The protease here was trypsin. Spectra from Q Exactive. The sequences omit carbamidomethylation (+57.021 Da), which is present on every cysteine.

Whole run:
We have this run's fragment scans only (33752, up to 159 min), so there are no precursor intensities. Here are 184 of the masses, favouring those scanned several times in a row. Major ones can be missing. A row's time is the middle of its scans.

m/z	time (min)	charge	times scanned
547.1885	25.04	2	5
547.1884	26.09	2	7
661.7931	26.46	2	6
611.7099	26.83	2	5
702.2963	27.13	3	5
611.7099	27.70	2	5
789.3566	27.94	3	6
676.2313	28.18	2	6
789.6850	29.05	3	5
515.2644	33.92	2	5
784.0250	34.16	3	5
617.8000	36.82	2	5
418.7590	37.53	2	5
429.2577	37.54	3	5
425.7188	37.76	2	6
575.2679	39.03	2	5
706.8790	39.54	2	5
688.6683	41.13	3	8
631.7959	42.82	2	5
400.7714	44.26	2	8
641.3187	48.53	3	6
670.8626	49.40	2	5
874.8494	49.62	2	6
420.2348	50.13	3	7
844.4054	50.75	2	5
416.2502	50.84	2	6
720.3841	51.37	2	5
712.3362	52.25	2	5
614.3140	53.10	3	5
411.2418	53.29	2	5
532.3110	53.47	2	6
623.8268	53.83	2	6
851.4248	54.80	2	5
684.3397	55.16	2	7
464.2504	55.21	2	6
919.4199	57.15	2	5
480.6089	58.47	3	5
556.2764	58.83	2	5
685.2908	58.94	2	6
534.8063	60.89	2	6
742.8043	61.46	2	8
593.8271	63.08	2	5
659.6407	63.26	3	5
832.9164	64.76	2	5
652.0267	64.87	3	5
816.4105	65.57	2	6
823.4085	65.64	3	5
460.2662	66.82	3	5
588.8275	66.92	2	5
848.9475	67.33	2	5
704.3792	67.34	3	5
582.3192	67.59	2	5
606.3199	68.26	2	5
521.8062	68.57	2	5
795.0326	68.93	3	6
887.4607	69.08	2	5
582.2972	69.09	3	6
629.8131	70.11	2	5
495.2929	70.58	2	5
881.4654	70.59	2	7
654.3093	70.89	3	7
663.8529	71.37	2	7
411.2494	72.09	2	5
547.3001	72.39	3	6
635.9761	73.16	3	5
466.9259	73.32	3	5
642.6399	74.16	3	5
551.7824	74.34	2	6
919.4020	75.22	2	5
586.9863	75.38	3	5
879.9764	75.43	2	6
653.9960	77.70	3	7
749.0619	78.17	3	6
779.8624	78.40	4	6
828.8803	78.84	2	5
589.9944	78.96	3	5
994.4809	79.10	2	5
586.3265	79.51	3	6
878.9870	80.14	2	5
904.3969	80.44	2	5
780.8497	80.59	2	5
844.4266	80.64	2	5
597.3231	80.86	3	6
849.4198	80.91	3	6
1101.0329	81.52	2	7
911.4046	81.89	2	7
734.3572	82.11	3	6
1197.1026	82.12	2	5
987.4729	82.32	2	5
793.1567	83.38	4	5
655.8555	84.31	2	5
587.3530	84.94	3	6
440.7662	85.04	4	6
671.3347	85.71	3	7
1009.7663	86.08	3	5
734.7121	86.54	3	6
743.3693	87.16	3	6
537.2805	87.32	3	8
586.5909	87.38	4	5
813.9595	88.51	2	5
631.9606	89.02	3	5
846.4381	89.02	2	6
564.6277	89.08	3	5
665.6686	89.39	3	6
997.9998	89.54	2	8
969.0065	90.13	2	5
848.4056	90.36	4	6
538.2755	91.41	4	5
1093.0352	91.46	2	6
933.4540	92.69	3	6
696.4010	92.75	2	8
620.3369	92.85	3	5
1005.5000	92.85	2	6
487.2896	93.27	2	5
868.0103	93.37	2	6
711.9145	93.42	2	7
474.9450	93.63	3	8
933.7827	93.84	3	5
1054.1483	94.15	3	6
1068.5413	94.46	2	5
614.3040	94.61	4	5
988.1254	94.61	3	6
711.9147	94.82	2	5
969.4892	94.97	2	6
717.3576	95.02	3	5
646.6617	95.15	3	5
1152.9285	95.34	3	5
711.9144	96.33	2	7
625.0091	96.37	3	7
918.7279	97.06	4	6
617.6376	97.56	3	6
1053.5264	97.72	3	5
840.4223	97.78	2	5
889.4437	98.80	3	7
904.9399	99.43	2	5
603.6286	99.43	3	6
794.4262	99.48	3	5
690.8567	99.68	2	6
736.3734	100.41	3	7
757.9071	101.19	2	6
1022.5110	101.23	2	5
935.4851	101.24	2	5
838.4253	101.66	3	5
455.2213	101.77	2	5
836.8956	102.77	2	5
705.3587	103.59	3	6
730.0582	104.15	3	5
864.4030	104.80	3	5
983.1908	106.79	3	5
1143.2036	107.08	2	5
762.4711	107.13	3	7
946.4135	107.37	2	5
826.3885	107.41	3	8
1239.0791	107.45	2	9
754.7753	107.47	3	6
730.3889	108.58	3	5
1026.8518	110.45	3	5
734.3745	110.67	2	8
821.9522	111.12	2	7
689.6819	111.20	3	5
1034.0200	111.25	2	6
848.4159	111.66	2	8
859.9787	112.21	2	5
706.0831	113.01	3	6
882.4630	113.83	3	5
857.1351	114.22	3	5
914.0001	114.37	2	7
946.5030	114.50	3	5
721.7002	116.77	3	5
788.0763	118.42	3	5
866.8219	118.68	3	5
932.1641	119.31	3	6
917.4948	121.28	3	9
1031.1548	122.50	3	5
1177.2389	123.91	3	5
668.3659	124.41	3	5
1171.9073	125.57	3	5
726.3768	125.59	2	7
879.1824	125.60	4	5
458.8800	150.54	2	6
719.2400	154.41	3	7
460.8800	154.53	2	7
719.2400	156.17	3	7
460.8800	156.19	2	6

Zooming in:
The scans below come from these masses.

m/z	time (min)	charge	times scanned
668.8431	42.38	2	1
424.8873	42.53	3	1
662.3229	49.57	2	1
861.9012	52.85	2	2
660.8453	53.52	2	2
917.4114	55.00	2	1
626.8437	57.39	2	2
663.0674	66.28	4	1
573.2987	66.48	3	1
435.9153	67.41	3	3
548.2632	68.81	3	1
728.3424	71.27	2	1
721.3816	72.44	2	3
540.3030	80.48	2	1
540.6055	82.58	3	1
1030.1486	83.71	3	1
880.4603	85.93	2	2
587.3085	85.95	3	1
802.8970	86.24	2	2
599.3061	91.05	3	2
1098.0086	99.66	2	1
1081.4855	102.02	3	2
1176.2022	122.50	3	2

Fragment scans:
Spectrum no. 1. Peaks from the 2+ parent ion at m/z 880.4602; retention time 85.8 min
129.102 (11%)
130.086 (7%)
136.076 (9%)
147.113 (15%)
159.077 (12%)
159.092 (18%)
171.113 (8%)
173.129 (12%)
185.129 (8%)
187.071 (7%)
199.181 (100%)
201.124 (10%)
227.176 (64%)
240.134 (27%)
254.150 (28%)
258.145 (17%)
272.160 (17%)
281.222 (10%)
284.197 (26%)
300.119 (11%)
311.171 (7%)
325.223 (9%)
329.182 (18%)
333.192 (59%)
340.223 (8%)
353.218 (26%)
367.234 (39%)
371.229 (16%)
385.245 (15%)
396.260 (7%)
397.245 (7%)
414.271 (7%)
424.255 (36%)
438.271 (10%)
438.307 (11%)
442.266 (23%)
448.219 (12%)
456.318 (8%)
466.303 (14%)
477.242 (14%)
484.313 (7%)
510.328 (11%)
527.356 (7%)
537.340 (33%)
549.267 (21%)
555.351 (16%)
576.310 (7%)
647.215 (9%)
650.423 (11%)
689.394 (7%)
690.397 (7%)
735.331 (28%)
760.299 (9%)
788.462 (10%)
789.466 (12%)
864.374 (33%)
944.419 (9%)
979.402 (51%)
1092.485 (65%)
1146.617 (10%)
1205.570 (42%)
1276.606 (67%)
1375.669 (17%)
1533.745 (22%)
Match: ILGTVALIDEGETDWK
ID confidence: 99%
Alternative assignments: nothing close
Marked peaks:
mz,ion
129.102,y1-H2O+
130.086,y1-NH3+
147.113,y1+
159.077,GT internal
159.092,immonium W
171.113,LG internal
173.129,TV-CO internal
185.129,AL internal
187.071,EG internal
199.181,a2+
201.124,TV internal
227.176,b2+
240.134,GTV-H2O internal
254.150,LGT-H2O internal
258.145,GTV internal
272.160,LGT internal
284.197,b3+
329.182,GTVA internal
333.192,y2+
367.234,b4-H2O+
371.229,LGTV internal
385.245,b4+
448.219,y3+
456.318,a5+
466.303,b5-H2O+
484.313,b5+
527.356,a6+
537.340,b6-H2O+
549.267,y4+
555.351,b6+
650.423,b7-H2O+
735.331,y6+
864.374,y7+
979.402,y8+
1092.485,y9+
1205.570,y10+
1276.606,y11+
1375.669,y12+
1533.745,y14+

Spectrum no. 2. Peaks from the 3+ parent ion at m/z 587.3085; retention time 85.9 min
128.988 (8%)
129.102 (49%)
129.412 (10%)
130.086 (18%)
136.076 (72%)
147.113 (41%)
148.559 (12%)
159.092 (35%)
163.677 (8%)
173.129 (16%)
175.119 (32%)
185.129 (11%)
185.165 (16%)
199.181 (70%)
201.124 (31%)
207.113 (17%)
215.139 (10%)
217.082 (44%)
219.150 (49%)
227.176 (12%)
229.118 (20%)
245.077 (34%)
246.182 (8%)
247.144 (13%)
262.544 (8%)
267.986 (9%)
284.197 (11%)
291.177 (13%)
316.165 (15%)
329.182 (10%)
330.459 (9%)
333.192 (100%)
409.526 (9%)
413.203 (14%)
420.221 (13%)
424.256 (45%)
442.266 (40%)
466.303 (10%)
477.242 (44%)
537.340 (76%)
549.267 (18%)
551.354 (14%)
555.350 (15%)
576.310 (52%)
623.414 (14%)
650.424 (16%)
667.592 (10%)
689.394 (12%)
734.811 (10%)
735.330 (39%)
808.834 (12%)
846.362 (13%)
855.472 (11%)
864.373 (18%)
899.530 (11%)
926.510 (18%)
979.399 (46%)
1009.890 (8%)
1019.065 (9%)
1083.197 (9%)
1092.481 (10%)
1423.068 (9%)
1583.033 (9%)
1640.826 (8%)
Same neutral mass as scan 1, in a different charge state and at about the same time. The peaks in common include that scan's b6+, y1+, y2+, y4+, y6+, y7+, y8+ and y9+.
Match: ILGTVALIDEGETDWK
ID confidence: 99%
Alternative assignments: nothing close
Marked peaks:
mz,ion
129.102,y1-H2O+
130.086,y1-NH3+
147.113,y1+
159.092,immonium W
199.181,a2+
227.176,b2+
284.197,b3+
316.165,y2-NH3+
329.182,GTVA internal
333.192,y2+
466.303,b5-H2O+
537.340,b6-H2O+
549.267,y4+
555.350,b6+
650.424,b7-H2O+
735.330,y6+
846.362,y7-H2O+
864.373,y7+
979.399,y8+
1092.481,y9+

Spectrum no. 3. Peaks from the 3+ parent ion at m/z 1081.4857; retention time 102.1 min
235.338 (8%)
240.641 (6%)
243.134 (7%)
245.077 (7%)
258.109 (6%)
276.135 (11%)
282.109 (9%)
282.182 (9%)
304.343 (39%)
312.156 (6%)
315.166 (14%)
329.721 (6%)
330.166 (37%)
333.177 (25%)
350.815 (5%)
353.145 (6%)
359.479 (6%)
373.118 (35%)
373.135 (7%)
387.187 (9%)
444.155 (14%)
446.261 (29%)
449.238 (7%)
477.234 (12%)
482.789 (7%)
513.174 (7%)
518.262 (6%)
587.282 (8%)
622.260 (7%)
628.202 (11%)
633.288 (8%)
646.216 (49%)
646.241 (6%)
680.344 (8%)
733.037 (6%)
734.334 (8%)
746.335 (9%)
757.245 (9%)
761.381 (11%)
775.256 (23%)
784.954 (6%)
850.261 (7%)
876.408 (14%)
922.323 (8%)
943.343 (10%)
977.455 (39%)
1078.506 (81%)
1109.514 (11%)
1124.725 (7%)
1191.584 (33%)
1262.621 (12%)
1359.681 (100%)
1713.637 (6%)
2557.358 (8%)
Match: SELFQEDLFPDCASDEPALTTDEWLEGK
ID confidence: 90%
Alternative assignments: nothing close
Marked peaks:
mz,ion
243.134,EL internal
245.077,ED internal
258.109,QE internal
276.135,FQ internal
282.182,PAL internal
312.156,b3-H2O+
315.166,y3-H2O+
330.166,b3+
333.177,y3+
373.118,PDC internal
373.135,QED internal
444.155,PDCA internal
446.261,y4+
449.238,a4+
477.234,b4+
518.262,ELFQ internal
587.282,b5-H2O+
646.216,PDCASD internal
680.344,y12++
734.334,b6+
761.381,y6+
876.408,y7+
977.455,y8+
1078.506,y9+
1109.514,b9+
1191.584,y10+
1262.621,y11+
1359.681,y12+

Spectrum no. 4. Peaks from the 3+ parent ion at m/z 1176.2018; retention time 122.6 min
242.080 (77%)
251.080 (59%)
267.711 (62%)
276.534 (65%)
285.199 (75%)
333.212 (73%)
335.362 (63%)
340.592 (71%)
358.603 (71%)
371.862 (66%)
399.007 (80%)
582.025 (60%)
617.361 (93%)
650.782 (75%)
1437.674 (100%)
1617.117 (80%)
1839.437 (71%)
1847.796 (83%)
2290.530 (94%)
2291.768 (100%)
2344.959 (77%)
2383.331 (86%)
Match: FTVYDVDNATSSLADDDFLGEMECTLGQVVSK
ID confidence: 60%
Alternative assignments: other 40%
Marked peaks:
mz,ion
333.212,y3+
617.361,y6+
1437.674,y13+

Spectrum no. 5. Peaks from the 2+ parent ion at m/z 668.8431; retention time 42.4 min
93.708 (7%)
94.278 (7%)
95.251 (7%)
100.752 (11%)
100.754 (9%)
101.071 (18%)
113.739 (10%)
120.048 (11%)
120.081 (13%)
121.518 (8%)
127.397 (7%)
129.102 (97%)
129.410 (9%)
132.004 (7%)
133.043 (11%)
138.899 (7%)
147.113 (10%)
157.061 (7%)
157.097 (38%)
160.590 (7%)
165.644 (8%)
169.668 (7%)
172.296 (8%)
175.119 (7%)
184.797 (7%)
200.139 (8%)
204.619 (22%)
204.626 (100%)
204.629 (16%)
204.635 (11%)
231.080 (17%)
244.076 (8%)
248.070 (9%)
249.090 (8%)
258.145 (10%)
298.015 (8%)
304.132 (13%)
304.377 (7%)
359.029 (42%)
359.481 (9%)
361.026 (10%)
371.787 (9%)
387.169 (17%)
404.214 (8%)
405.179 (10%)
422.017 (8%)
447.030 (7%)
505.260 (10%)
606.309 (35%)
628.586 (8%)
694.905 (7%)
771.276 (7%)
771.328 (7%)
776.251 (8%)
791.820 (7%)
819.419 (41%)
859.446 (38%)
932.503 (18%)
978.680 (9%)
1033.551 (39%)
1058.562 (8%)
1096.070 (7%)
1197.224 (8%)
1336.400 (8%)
Match: GVM[Oxidation]TINVTTQEK
ID confidence: 99%
Alternative assignments: nothing close
Marked peaks:
mz,ion
101.071,immonium Q
129.102,a2+
147.113,y1+
157.097,b2+
258.145,y2-H2O+
304.132,b3+
387.169,b4-H2O+
404.214,y3+
405.179,b4+
505.260,y4+
606.309,y5+
819.419,y7+
932.503,y8+
1033.551,y9+

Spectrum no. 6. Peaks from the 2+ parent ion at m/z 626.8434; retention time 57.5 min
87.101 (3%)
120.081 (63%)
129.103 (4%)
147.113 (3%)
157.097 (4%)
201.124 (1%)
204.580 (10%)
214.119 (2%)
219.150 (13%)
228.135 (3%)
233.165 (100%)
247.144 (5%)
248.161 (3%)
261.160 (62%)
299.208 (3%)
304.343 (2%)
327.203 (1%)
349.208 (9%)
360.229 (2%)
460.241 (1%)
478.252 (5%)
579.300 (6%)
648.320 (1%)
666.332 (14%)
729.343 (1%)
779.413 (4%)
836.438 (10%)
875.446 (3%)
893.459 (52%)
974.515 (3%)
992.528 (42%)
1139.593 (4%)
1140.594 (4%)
Match: IFVGGLSTETTK
ID confidence: 99%
Alternative assignments: nothing close
Marked peaks:
mz,ion
120.081,immonium F
129.103,y1-H2O+
147.113,y1+
157.097,VG internal
201.124,LS internal
214.119,VGG internal
219.150,FV-CO internal
228.135,GGL internal
233.165,a2+
247.144,FV internal
248.161,y2+
261.160,b2+
327.203,VGGL internal
349.208,y3+
360.229,b3+
460.241,y4-H2O+
478.252,y4+
579.300,y5+
648.320,y6-H2O+
666.332,y6+
779.413,y7+
836.438,y8+
875.446,y9-H2O+
893.459,y9+
974.515,y10-H2O+
992.528,y10+
1139.593,y11+
1140.594,y11+ 13C

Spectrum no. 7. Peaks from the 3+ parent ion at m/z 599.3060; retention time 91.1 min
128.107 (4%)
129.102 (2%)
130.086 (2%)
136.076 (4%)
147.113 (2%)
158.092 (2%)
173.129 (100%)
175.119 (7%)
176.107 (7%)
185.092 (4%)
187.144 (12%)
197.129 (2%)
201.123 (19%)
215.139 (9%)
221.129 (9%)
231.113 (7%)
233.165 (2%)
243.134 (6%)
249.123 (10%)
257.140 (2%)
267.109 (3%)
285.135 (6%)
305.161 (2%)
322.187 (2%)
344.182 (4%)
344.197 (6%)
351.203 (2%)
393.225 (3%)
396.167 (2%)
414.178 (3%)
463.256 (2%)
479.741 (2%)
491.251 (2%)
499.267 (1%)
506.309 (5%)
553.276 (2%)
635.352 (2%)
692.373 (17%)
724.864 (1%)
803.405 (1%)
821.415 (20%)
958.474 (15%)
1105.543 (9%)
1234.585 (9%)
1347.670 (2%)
Match: SLFTIEFHEGELAFR
ID confidence: 99%
Alternative assignments: nothing close
Marked peaks:
mz,ion
158.092,y1-NH3+
173.129,a2+
175.119,y1+
187.144,TI-CO internal
197.129,TI-H2O internal
201.123,b2+
215.139,TI internal
221.129,FT-CO internal
231.113,FT-H2O internal
243.134,IE internal
249.123,FT internal
257.140,FH-CO internal
267.109,HE internal
285.135,FH internal
305.161,y2-NH3+
322.187,y2+
344.182,TIE internal
393.225,y3+
396.167,EFH-H2O internal
414.178,EFH internal
479.741,y8++
491.251,FTIE internal
506.309,y4+
553.276,y9++
635.352,y5+
692.373,y6+
724.864,y12++
803.405,y7-H2O+
821.415,y7+
958.474,y8+
1105.543,y9+
1234.585,y10+
1347.670,y11+

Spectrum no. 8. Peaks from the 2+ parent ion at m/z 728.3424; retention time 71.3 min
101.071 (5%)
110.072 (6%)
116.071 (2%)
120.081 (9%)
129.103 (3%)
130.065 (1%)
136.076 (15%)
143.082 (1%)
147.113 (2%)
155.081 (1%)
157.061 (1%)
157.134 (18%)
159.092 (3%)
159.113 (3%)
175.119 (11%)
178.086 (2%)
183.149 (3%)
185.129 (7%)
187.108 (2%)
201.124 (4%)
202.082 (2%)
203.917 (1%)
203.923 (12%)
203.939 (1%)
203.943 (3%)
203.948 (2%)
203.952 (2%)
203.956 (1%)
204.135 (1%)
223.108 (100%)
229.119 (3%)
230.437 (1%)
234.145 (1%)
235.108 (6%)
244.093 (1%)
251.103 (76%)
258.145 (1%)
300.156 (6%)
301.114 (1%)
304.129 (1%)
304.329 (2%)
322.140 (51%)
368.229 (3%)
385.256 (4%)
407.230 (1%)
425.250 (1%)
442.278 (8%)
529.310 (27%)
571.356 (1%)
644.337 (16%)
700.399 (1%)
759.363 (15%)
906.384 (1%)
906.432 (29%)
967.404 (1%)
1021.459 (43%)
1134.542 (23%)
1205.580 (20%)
Match: SYALDFDDSGPIR
ID confidence: 99%
Alternative assignments: nothing close
Marked peaks:
mz,ion
120.081,immonium F
136.076,immonium Y
155.081,GP internal
157.134,AL-CO internal
175.119,y1+
185.129,AL internal
201.124,LD-CO internal
223.108,a2+
229.119,LD internal
235.108,YA internal
251.103,b2+
300.156,ALD internal
304.129,b3-H2O+
322.140,b3+
368.229,y3-NH3+
385.256,y3+
425.250,y4-NH3+
442.278,y4+
529.310,y5+
644.337,y6+
759.363,y7+
906.432,y8+
1021.459,y9+
1134.542,y10+
1205.580,y11+

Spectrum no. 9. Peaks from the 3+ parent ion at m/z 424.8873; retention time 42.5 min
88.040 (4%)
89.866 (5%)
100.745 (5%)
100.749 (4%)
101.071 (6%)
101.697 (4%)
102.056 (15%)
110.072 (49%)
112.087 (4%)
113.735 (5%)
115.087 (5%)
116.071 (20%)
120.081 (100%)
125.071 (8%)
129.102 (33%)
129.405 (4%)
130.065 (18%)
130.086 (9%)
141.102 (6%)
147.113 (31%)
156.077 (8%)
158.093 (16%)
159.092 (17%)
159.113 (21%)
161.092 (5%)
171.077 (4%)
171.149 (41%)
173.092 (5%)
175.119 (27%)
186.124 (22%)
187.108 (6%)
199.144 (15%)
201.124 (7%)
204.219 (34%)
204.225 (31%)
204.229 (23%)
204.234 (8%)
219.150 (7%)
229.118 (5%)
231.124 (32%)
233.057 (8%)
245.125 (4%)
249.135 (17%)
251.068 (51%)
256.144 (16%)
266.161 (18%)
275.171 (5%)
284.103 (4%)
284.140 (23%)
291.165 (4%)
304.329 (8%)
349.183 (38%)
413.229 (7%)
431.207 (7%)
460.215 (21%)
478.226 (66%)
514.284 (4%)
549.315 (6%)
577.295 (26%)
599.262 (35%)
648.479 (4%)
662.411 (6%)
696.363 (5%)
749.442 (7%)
Match: KHPWFVESSR
ID confidence: 99%
Alternative assignments: nothing close
Marked peaks:
mz,ion
102.056,immonium E
110.072,immonium H
112.087,immonium R-NH3
120.081,immonium F
125.071,b2-NH3++
158.093,y1-NH3+
159.092,immonium W
175.119,y1+
245.125,y2-NH3+
249.135,b2-NH3+
266.161,b2+
349.183,y3+
431.207,PWF internal
460.215,y4-H2O+
478.226,y4+
577.295,y5+
696.363,b5+

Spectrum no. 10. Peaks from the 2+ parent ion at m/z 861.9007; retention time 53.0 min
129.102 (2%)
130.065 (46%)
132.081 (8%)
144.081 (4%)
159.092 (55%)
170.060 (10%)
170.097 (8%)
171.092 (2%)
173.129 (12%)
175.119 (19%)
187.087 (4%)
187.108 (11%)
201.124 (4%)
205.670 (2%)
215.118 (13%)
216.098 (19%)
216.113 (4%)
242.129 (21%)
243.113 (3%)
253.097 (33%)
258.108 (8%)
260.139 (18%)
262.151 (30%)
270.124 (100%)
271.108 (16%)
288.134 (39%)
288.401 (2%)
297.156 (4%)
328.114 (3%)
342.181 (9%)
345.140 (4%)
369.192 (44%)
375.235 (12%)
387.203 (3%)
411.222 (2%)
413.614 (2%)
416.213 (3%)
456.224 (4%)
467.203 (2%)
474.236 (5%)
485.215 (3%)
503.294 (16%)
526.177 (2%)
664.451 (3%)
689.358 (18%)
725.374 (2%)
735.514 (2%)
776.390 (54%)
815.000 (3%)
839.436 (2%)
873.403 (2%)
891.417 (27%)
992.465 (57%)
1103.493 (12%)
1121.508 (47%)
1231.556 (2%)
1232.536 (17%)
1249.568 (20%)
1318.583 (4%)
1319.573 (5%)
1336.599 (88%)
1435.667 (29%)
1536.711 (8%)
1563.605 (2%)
Match: WTVSQETDSGEQLSR
ID confidence: 99%
Alternative assignments: nothing close
Marked peaks:
mz,ion
159.092,immonium W
173.129,TV-CO internal
175.119,y1+
187.108,VS internal
201.124,TV internal
216.098,SQ internal
258.108,QE internal
260.139,a2+
262.151,y2+
270.124,b2-H2O+
288.134,b2+
345.140,SQE internal
369.192,b3-H2O+
375.235,y3+
387.203,b3+
416.213,TVSQ internal
456.224,b4-H2O+
474.236,b4+
503.294,y4+
689.358,y6+
776.390,y7+
873.403,y8-H2O+
891.417,y8+
992.465,y9+
1103.493,y10-H2O+
1121.508,y10+
1231.556,y11-H2O+
1232.536,y11-NH3+
1249.568,y11+
1318.583,y12-H2O+
1319.573,y12-NH3+
1336.599,y12+
1435.667,y13+
1536.711,y14+

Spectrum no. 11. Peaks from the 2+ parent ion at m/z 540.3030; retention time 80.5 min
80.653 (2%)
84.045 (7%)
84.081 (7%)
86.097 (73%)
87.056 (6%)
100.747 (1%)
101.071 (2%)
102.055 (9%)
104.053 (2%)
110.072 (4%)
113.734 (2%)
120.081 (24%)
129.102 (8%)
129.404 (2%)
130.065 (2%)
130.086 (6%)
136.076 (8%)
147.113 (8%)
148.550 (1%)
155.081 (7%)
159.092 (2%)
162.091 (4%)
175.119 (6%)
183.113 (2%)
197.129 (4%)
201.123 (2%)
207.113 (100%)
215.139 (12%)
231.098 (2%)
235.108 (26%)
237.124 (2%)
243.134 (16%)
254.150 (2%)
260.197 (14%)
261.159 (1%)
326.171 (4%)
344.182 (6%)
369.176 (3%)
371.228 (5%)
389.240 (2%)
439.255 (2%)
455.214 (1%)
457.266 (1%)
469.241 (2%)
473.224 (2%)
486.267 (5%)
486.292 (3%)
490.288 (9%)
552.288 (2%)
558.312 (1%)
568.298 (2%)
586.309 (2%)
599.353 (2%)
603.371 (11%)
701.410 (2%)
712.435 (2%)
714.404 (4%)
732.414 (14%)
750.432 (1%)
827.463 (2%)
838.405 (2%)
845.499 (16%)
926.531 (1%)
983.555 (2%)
Match: SFLELTELK
ID confidence: 99%
Alternative assignments: nothing close
Marked peaks:
mz,ion
84.045,immonium E-H2O
84.081,immonium K-NH3
86.097,immonium L/I
102.055,immonium E
120.081,immonium F
129.102,y1-H2O+
130.086,y1-NH3+
147.113,y1+
197.129,LT-H2O internal
207.113,a2+
215.139,LT internal
231.098,TE internal
235.108,b2+
243.134,LE internal
260.197,y2+
261.159,FL internal
326.171,ELT-H2O internal
344.182,ELT internal
371.228,y3-H2O+
389.240,y3+
457.266,LELT internal
473.224,ELTE internal
490.288,y4+
603.371,y5+
714.404,y6-H2O+
732.414,y6+
845.499,y7+

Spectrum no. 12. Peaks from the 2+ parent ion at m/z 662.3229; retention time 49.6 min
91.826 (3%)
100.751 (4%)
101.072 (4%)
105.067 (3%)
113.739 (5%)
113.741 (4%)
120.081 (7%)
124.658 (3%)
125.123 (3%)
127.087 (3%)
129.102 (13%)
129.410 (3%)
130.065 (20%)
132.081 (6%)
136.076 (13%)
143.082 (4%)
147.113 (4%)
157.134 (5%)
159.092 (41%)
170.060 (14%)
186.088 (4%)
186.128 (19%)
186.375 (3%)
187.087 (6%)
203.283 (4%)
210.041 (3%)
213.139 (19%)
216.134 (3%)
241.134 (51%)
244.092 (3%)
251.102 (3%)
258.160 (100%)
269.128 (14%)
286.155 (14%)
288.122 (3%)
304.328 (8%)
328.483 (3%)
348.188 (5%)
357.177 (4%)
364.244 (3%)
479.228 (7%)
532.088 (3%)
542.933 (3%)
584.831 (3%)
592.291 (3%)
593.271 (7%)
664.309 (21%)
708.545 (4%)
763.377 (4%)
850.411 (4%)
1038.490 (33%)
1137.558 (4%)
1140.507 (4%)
Match: WVSTSVANMNSK
ID confidence: 99%
Alternative assignments: nothing close
Marked peaks:
mz,ion
129.102,y1-H2O+
147.113,y1+
159.092,immonium W
186.088,AN internal
216.134,y2-H2O+
258.160,a2+
286.155,b2+
348.188,y3+
479.228,y4+
593.271,y5+
664.309,y6+
763.377,y7+
850.411,y8+
1038.490,y10+
1137.558,y11+

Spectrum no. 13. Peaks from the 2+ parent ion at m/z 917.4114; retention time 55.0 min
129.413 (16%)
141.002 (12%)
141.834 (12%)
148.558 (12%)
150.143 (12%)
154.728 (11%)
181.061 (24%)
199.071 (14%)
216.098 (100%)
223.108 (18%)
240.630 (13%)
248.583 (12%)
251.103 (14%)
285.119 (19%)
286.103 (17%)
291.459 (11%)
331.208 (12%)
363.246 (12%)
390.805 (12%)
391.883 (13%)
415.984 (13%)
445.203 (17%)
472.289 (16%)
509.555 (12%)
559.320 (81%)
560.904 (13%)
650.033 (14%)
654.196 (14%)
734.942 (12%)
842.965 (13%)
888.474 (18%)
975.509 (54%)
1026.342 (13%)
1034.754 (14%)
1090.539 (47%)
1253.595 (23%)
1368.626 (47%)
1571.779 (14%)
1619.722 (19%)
Match: SQSYDYDSTLDSPTVR
ID confidence: 99%
Alternative assignments: nothing close
Marked peaks:
mz,ion
199.071,b2-NH3+
216.098,b2+
223.108,SY-CO internal
251.103,SY internal
285.119,b3-H2O+
286.103,b3-NH3+
472.289,y4+
559.320,y5+
888.474,y8+
975.509,y9+
1090.539,y10+
1253.595,y11+
1368.626,y12+

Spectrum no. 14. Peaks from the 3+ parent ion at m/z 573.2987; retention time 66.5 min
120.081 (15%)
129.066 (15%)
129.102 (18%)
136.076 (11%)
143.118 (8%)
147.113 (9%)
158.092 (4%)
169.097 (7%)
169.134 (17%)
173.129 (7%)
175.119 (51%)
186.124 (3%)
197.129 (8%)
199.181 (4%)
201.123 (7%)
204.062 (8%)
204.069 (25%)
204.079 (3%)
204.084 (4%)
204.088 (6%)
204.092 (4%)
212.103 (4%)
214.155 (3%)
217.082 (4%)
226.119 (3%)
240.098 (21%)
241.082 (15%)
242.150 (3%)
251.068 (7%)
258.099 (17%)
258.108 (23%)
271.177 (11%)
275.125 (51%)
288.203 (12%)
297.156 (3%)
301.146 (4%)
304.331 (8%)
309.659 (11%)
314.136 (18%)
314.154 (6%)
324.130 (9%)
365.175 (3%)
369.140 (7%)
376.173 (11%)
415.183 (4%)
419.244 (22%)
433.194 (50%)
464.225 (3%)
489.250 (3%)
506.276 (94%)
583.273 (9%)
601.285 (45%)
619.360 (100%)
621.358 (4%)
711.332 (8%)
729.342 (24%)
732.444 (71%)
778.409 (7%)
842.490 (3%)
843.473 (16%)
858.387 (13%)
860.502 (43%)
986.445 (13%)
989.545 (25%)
Match: HHTGPAQEQLLSMLR
ID confidence: 99%
Alternative assignments: nothing close
Marked peaks:
mz,ion
158.092,y1-NH3+
169.097,PA internal
173.129,LS-CO internal
175.119,y1+
201.123,LS internal
214.155,QL-CO internal
226.119,GPA internal
240.098,QE-H2O internal
242.150,QL internal
258.108,QE internal
271.177,y2-NH3+
275.125,b2+
288.203,y2+
297.156,PAQ internal
301.146,b6++
365.175,b7++
376.173,b3+
415.183,b4-H2O+
419.244,y3+
433.194,b4+
489.250,y4-NH3+
506.276,y4+
583.273,b6-H2O+
601.285,b6+
619.360,y5+
711.332,b7-H2O+
729.342,b7+
732.444,y6+
842.490,y7-H2O+
843.473,y7-NH3+
858.387,b8+
860.502,y7+
986.445,b9+
989.545,y8+

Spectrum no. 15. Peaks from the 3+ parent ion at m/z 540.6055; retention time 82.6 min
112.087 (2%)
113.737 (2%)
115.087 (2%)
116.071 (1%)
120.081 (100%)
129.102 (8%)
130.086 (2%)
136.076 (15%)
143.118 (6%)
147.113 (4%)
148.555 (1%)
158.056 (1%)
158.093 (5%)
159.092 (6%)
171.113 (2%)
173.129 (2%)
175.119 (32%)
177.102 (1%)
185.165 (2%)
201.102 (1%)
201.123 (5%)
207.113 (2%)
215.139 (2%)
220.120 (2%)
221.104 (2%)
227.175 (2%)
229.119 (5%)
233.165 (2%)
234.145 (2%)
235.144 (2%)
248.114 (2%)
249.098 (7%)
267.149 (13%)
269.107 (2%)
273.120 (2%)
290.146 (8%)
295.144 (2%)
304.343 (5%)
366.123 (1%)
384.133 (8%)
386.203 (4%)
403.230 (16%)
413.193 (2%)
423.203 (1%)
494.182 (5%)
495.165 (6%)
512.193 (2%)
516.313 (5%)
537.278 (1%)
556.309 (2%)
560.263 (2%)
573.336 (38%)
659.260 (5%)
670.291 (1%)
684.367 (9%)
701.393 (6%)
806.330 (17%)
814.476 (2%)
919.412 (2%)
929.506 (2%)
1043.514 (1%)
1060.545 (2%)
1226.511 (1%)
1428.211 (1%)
Match: FFQHMDIQGLLDR
ID confidence: 99%
Alternative assignments: nothing close
Marked peaks:
mz,ion
112.087,immonium R-NH3
120.081,immonium F
143.118,GL-CO internal
158.093,y1-NH3+
171.113,GL internal
175.119,y1+
201.123,DI-CO internal
227.175,LL internal
229.119,DI internal
267.149,a2+
269.107,HM internal
273.120,y2-NH3+
290.146,y2+
295.144,b2+
384.133,HMD internal
386.203,y3-NH3+
403.230,y3+
413.193,FQH internal
423.203,b3+
512.193,QHMD internal
516.313,y4+
556.309,y5-NH3+
560.263,b4+
573.336,y5+
684.367,y6-NH3+
701.393,y6+
806.330,b6+
814.476,y7+
919.412,b7+
929.506,y8+
1043.514,y9-NH3+
1060.545,y9+

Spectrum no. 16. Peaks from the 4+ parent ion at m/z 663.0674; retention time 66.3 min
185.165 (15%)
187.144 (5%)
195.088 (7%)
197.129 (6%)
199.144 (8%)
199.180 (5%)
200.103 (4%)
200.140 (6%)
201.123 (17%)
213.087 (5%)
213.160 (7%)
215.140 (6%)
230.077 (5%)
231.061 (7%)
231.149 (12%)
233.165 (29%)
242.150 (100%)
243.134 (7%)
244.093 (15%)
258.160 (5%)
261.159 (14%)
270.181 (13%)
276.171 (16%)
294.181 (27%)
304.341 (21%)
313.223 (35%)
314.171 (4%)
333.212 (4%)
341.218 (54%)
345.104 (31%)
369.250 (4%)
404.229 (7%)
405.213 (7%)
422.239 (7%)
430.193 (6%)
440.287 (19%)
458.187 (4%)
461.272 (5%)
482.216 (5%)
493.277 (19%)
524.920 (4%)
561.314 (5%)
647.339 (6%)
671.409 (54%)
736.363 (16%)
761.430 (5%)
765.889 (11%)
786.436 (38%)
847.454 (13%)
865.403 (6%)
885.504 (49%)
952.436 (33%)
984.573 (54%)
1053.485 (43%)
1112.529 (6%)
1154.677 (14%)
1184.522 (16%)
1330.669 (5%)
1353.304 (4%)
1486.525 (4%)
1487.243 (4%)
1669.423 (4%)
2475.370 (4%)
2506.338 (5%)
Match: KFIEETVHGMVGHMTSENEAQFK
ID confidence: 99%
Alternative assignments: nothing close
Marked peaks:
mz,ion
258.160,b2-H2O+
276.171,b2+
294.181,y2+
404.229,y3-H2O+
405.213,y3-NH3+
422.239,y3+
493.277,y4+
647.339,b5+
736.363,y6+
847.454,b7+
865.403,y7+
952.436,y8+
1053.485,y9+
1184.522,y10+

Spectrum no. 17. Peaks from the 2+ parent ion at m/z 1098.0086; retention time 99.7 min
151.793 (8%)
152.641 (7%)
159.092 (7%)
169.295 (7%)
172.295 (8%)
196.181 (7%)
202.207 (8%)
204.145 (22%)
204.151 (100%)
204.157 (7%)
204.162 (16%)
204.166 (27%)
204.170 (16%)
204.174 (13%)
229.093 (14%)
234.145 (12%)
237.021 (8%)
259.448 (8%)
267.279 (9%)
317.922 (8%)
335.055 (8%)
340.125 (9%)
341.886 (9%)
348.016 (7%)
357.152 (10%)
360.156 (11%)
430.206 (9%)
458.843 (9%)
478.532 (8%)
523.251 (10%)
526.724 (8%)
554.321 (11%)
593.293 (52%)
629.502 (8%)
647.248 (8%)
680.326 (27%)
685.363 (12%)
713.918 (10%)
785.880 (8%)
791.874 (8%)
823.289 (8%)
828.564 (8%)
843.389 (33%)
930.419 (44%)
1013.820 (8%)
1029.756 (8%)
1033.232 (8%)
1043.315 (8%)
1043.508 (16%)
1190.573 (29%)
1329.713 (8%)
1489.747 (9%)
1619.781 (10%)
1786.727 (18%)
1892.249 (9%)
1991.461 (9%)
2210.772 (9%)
Match: NNQGYEWLFISYSPDFSK
ID confidence: 99%
Alternative assignments: nothing close
Marked peaks:
mz,ion
159.092,immonium W
229.093,b2+
234.145,y2+
340.125,b3-NH3+
357.152,b3+
360.156,PDF internal
593.293,y5+
680.326,y6+
843.389,y7+
930.419,y8+
1043.508,y9+
1190.573,y10+
1489.747,y12+

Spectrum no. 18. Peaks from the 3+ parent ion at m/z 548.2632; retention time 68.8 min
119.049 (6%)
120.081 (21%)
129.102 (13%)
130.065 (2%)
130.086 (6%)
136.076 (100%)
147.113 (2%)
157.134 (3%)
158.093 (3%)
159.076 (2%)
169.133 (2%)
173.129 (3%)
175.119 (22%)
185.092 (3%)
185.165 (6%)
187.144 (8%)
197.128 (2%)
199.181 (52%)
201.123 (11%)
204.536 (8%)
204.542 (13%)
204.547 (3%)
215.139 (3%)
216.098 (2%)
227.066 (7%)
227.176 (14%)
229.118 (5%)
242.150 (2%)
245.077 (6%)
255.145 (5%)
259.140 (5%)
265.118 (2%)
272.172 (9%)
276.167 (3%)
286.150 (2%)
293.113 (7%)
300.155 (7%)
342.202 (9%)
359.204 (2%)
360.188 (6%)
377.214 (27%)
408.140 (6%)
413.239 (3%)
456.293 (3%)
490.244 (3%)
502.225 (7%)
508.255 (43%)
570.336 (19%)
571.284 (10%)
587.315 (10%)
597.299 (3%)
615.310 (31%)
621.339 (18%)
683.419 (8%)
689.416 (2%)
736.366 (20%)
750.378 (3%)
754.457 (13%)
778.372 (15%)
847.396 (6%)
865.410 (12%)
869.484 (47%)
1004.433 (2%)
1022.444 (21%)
Match: ERDTIYEDLMTTR
ID confidence: 99%
Alternative assignments: nothing close
Marked peaks:
mz,ion
136.076,immonium Y
158.093,y1-NH3+
175.119,y1+
187.144,TI-CO internal
197.128,TI-H2O internal
201.123,DL-CO internal
215.139,TI internal
227.066,ED-H2O internal
229.118,DL internal
245.077,ED internal
259.140,y2-NH3+
265.118,YE-CO internal
276.167,y2+
286.150,b2+
293.113,YE internal
359.204,y3-H2O+
360.188,y3-NH3+
377.214,y3+
408.140,YED internal
490.244,y4-H2O+
502.225,b4+
508.255,y4+
571.284,y9++
587.315,a5+
597.299,b5-H2O+
615.310,b5+
621.339,y5+
736.366,y6+
750.378,a6+
778.372,b6+
847.396,y7-H2O+
865.410,y7+
1004.433,b8-H2O+
1022.444,b8+

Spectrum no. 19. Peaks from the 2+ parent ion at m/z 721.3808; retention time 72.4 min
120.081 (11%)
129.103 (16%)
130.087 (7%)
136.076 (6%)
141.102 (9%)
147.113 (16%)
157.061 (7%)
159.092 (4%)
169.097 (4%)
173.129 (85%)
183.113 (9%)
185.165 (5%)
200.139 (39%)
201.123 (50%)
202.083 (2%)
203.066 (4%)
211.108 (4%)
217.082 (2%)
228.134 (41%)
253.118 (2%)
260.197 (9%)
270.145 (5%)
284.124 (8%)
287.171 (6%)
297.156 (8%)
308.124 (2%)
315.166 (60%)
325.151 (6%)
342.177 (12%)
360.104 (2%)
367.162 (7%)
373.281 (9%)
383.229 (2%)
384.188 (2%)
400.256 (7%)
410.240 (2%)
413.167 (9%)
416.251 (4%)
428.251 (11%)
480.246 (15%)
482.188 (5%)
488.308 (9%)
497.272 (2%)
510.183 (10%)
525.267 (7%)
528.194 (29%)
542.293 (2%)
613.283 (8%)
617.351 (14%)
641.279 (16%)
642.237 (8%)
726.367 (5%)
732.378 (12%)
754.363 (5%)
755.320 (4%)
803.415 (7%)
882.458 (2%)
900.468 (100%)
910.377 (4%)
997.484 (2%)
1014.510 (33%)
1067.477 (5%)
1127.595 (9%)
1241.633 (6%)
Match: SLNLNPADEDILK
ID confidence: 99%
Alternative assignments: nothing close
Marked peaks:
mz,ion
129.103,y1-H2O+
130.087,y1-NH3+
141.102,PA-CO internal
147.113,y1+
169.097,PA internal
173.129,a2+
183.113,b2-H2O+
200.139,LN-CO internal
201.123,b2+
228.134,LN internal
260.197,y2+
284.124,PAD internal
287.171,a3+
297.156,b3-H2O+
315.166,b3+
342.177,NLN internal
360.104,DED internal
373.281,y3+
400.256,a4+
410.240,b4-H2O+
413.167,PADE internal
428.251,b4+
488.308,y4+
525.267,b5-NH3+
528.194,PADED internal
542.293,b5+
617.351,y5+
641.279,PADEDI internal
732.378,y6+
803.415,y7+
882.458,y8-H2O+
900.468,y8+
997.484,y9-NH3+
1014.510,y9+
1127.595,y10+
1241.633,y11+

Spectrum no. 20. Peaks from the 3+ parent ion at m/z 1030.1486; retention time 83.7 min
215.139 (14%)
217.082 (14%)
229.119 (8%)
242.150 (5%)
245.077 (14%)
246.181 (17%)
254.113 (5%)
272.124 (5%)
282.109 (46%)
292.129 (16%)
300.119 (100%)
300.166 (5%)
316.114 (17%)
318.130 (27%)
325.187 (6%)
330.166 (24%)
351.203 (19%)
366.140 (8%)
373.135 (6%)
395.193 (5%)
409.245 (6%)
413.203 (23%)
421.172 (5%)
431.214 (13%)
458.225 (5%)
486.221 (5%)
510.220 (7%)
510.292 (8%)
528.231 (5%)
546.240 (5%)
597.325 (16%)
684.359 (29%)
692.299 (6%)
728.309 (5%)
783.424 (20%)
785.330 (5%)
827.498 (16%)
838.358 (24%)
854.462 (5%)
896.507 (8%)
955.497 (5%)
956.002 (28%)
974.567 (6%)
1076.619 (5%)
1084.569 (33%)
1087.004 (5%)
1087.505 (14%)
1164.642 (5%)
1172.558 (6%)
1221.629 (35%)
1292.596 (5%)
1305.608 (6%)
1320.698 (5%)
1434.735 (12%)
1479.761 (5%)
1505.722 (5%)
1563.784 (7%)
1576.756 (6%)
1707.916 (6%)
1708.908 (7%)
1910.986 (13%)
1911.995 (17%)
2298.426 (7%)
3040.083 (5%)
Match: DTTLDEAGIYQCSAENVHGMIVSSTYVK
ID confidence: 99%
Alternative assignments: nothing close
Marked peaks:
mz,ion
215.139,TL internal
217.082,b2+
229.119,LD internal
242.150,AGI internal
245.077,DE internal
246.181,y2+
292.129,YQ internal
300.119,b3-H2O+
316.114,DEA internal
318.130,b3+
330.166,TLD internal
373.135,DEAG internal
409.245,y3+
413.203,b4-H2O+
431.214,b4+
510.292,y4+
528.231,b5-H2O+
546.240,b5+
597.325,y5+
684.359,y6+
728.309,b7-H2O+
783.424,y7+
785.330,b8-H2O+
896.507,y8+
1084.569,y10+
1087.004,y19++
1221.629,y11+
1320.698,y12+
1434.735,y13+
1563.784,y14+

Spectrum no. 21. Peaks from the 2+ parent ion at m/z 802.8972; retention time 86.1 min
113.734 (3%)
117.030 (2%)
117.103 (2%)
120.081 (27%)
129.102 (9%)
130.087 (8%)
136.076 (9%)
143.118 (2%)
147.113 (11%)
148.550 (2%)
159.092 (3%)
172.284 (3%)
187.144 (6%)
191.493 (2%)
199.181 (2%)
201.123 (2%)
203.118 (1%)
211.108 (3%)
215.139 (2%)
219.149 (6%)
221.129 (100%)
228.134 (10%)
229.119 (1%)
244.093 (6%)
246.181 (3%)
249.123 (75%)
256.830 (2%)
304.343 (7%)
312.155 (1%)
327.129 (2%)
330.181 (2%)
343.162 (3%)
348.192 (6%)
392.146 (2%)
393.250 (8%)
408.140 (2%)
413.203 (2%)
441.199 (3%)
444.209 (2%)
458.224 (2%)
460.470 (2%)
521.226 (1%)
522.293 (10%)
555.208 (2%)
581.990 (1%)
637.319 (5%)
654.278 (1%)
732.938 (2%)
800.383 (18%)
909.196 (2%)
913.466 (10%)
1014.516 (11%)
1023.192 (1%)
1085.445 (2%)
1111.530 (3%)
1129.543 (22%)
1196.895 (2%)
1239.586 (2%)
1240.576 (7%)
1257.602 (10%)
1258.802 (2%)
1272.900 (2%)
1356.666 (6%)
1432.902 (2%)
Match: TFVQDTIYDEFVK
ID confidence: 99%
Alternative assignments: nothing close
Marked peaks:
mz,ion
120.081,immonium F
129.102,y1-H2O+
130.087,y1-NH3+
136.076,immonium Y
147.113,y1+
187.144,TI-CO internal
215.139,TI internal
221.129,a2+
228.134,VQ internal
244.093,QD internal
246.181,y2+
249.123,b2+
330.181,b3-H2O+
343.162,VQD internal
348.192,b3+
392.146,DEF internal
393.250,y3+
408.140,YDE internal
444.209,VQDT internal
458.224,QDTI internal
521.226,IYDE internal
522.293,y4+
555.208,YDEF internal
637.319,y5+
800.383,y6+
913.466,y7+
1014.516,y8+
1111.530,y9-H2O+
1129.543,y9+
1239.586,y10-H2O+
1240.576,y10-NH3+
1257.602,y10+
1356.666,y11+

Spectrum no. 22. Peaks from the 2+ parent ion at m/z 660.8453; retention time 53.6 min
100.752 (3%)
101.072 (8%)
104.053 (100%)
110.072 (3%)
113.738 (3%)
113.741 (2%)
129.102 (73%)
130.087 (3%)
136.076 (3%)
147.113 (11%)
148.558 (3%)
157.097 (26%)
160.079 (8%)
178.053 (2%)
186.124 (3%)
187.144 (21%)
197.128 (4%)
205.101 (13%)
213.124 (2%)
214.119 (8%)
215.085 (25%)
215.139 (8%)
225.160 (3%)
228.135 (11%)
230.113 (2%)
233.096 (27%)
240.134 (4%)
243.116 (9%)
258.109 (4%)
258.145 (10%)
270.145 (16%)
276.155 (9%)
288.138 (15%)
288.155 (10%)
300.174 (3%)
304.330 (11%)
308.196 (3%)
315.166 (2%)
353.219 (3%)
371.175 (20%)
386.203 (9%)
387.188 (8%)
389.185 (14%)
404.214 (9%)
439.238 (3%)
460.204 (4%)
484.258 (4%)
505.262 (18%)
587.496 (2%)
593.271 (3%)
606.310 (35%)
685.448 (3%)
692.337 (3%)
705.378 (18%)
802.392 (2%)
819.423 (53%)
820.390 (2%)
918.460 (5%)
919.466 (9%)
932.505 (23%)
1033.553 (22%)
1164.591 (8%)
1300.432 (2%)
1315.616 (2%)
Against scan 5, this peptide measures about 16.00 Da lighter. Recurring here: scan 5's b2+, y1+, y3+, y4+, y5+, y7+, y8+ and y9+. Moved by the same mass: that scan's b3+ to 288.138, b4+ to 389.185.
Match: GVMTINVTTQEK
ID confidence: 99%
Alternative assignments: nothing close
Marked peaks:
mz,ion
101.072,immonium Q
104.053,immonium M
129.102,a2+
130.087,y1-NH3+
147.113,y1+
157.097,b2+
186.124,NV-CO internal
187.144,TI-CO internal
197.128,TI-H2O internal
205.101,MT-CO internal
214.119,NV internal
215.085,MT-H2O internal
215.139,TI internal
228.135,IN internal
230.113,TQ internal
233.096,MT internal
258.109,QE internal
258.145,y2-H2O+
276.155,y2+
288.138,b3+
315.166,NVT internal
371.175,b4-H2O+
386.203,y3-H2O+
387.188,y3-NH3+
389.185,b4+
404.214,y3+
460.204,TTQE internal
484.258,b5-H2O+
505.262,y4+
606.310,y5+
705.378,y6+
802.392,y7-NH3+
819.423,y7+
932.505,y8+
1033.553,y9+
1164.591,y10+

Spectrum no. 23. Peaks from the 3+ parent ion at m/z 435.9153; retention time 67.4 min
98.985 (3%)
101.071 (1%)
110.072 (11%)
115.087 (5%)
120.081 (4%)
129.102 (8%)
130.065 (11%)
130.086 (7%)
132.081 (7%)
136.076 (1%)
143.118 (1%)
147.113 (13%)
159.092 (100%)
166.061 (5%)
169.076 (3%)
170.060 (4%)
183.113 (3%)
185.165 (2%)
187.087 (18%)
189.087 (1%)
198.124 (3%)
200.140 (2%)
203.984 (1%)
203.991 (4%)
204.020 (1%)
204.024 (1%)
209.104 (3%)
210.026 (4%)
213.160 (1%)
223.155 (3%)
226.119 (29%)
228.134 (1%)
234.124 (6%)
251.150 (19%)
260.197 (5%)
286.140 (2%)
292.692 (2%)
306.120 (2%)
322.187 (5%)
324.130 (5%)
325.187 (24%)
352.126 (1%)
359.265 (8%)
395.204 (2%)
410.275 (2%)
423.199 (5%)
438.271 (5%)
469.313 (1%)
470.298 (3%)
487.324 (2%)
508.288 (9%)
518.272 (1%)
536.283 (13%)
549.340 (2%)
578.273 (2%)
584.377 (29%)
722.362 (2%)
Match: LHADVWPQVLK
ID confidence: 99%
Alternative assignments: nothing close
Marked peaks:
mz,ion
101.071,immonium Q
110.072,immonium H
129.102,y1-H2O+
130.086,y1-NH3+
147.113,y1+
159.092,immonium W
185.165,VL-CO internal
198.124,PQ-CO internal
200.140,QV-CO internal
209.104,HA internal
213.160,VL internal
223.155,a2+
226.119,PQ internal
228.134,QV internal
251.150,b2+
260.197,y2+
286.140,ADV internal
292.692,y5++
322.187,b3+
324.130,HAD internal
325.187,PQV internal
359.265,y3+
423.199,HADV internal
438.271,PQVL internal
469.313,y4-H2O+
470.298,y4-NH3+
487.324,y4+
508.288,a5+
518.272,b5-H2O+
536.283,b5+
584.377,y5+
722.362,b6+

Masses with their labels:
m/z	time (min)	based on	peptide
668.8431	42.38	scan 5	GVM[Oxidation]TINVTTQEK
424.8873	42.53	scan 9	KHPWFVESSR
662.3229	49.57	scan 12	WVSTSVANMNSK
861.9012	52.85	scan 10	WTVSQETDSGEQLSR
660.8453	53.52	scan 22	GVMTINVTTQEK
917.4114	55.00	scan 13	SQSYDYDSTLDSPTVR
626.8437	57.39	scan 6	IFVGGLSTETTK
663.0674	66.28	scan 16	KFIEETVHGMVGHMTSENEAQFK
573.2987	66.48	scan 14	HHTGPAQEQLLSMLR
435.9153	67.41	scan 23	LHADVWPQVLK
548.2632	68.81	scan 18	ERDTIYEDLMTTR
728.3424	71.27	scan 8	SYALDFDDSGPIR
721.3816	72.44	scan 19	SLNLNPADEDILK
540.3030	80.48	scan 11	SFLELTELK
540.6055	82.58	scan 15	FFQHMDIQGLLDR
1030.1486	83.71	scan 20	DTTLDEAGIYQCSAENVHGMIVSSTYVK
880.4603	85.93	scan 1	ILGTVALIDEGETDWK
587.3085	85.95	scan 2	ILGTVALIDEGETDWK
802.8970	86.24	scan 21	TFVQDTIYDEFVK
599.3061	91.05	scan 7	SLFTIEFHEGELAFR
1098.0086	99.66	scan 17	NNQGYEWLFISYSPDFSK
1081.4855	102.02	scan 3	SELFQEDLFPDCASDEPALTTDEWLEGK
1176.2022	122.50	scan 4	FTVYDVDNATSSLADDDFLGEMECTLGQVVSK (uncertain)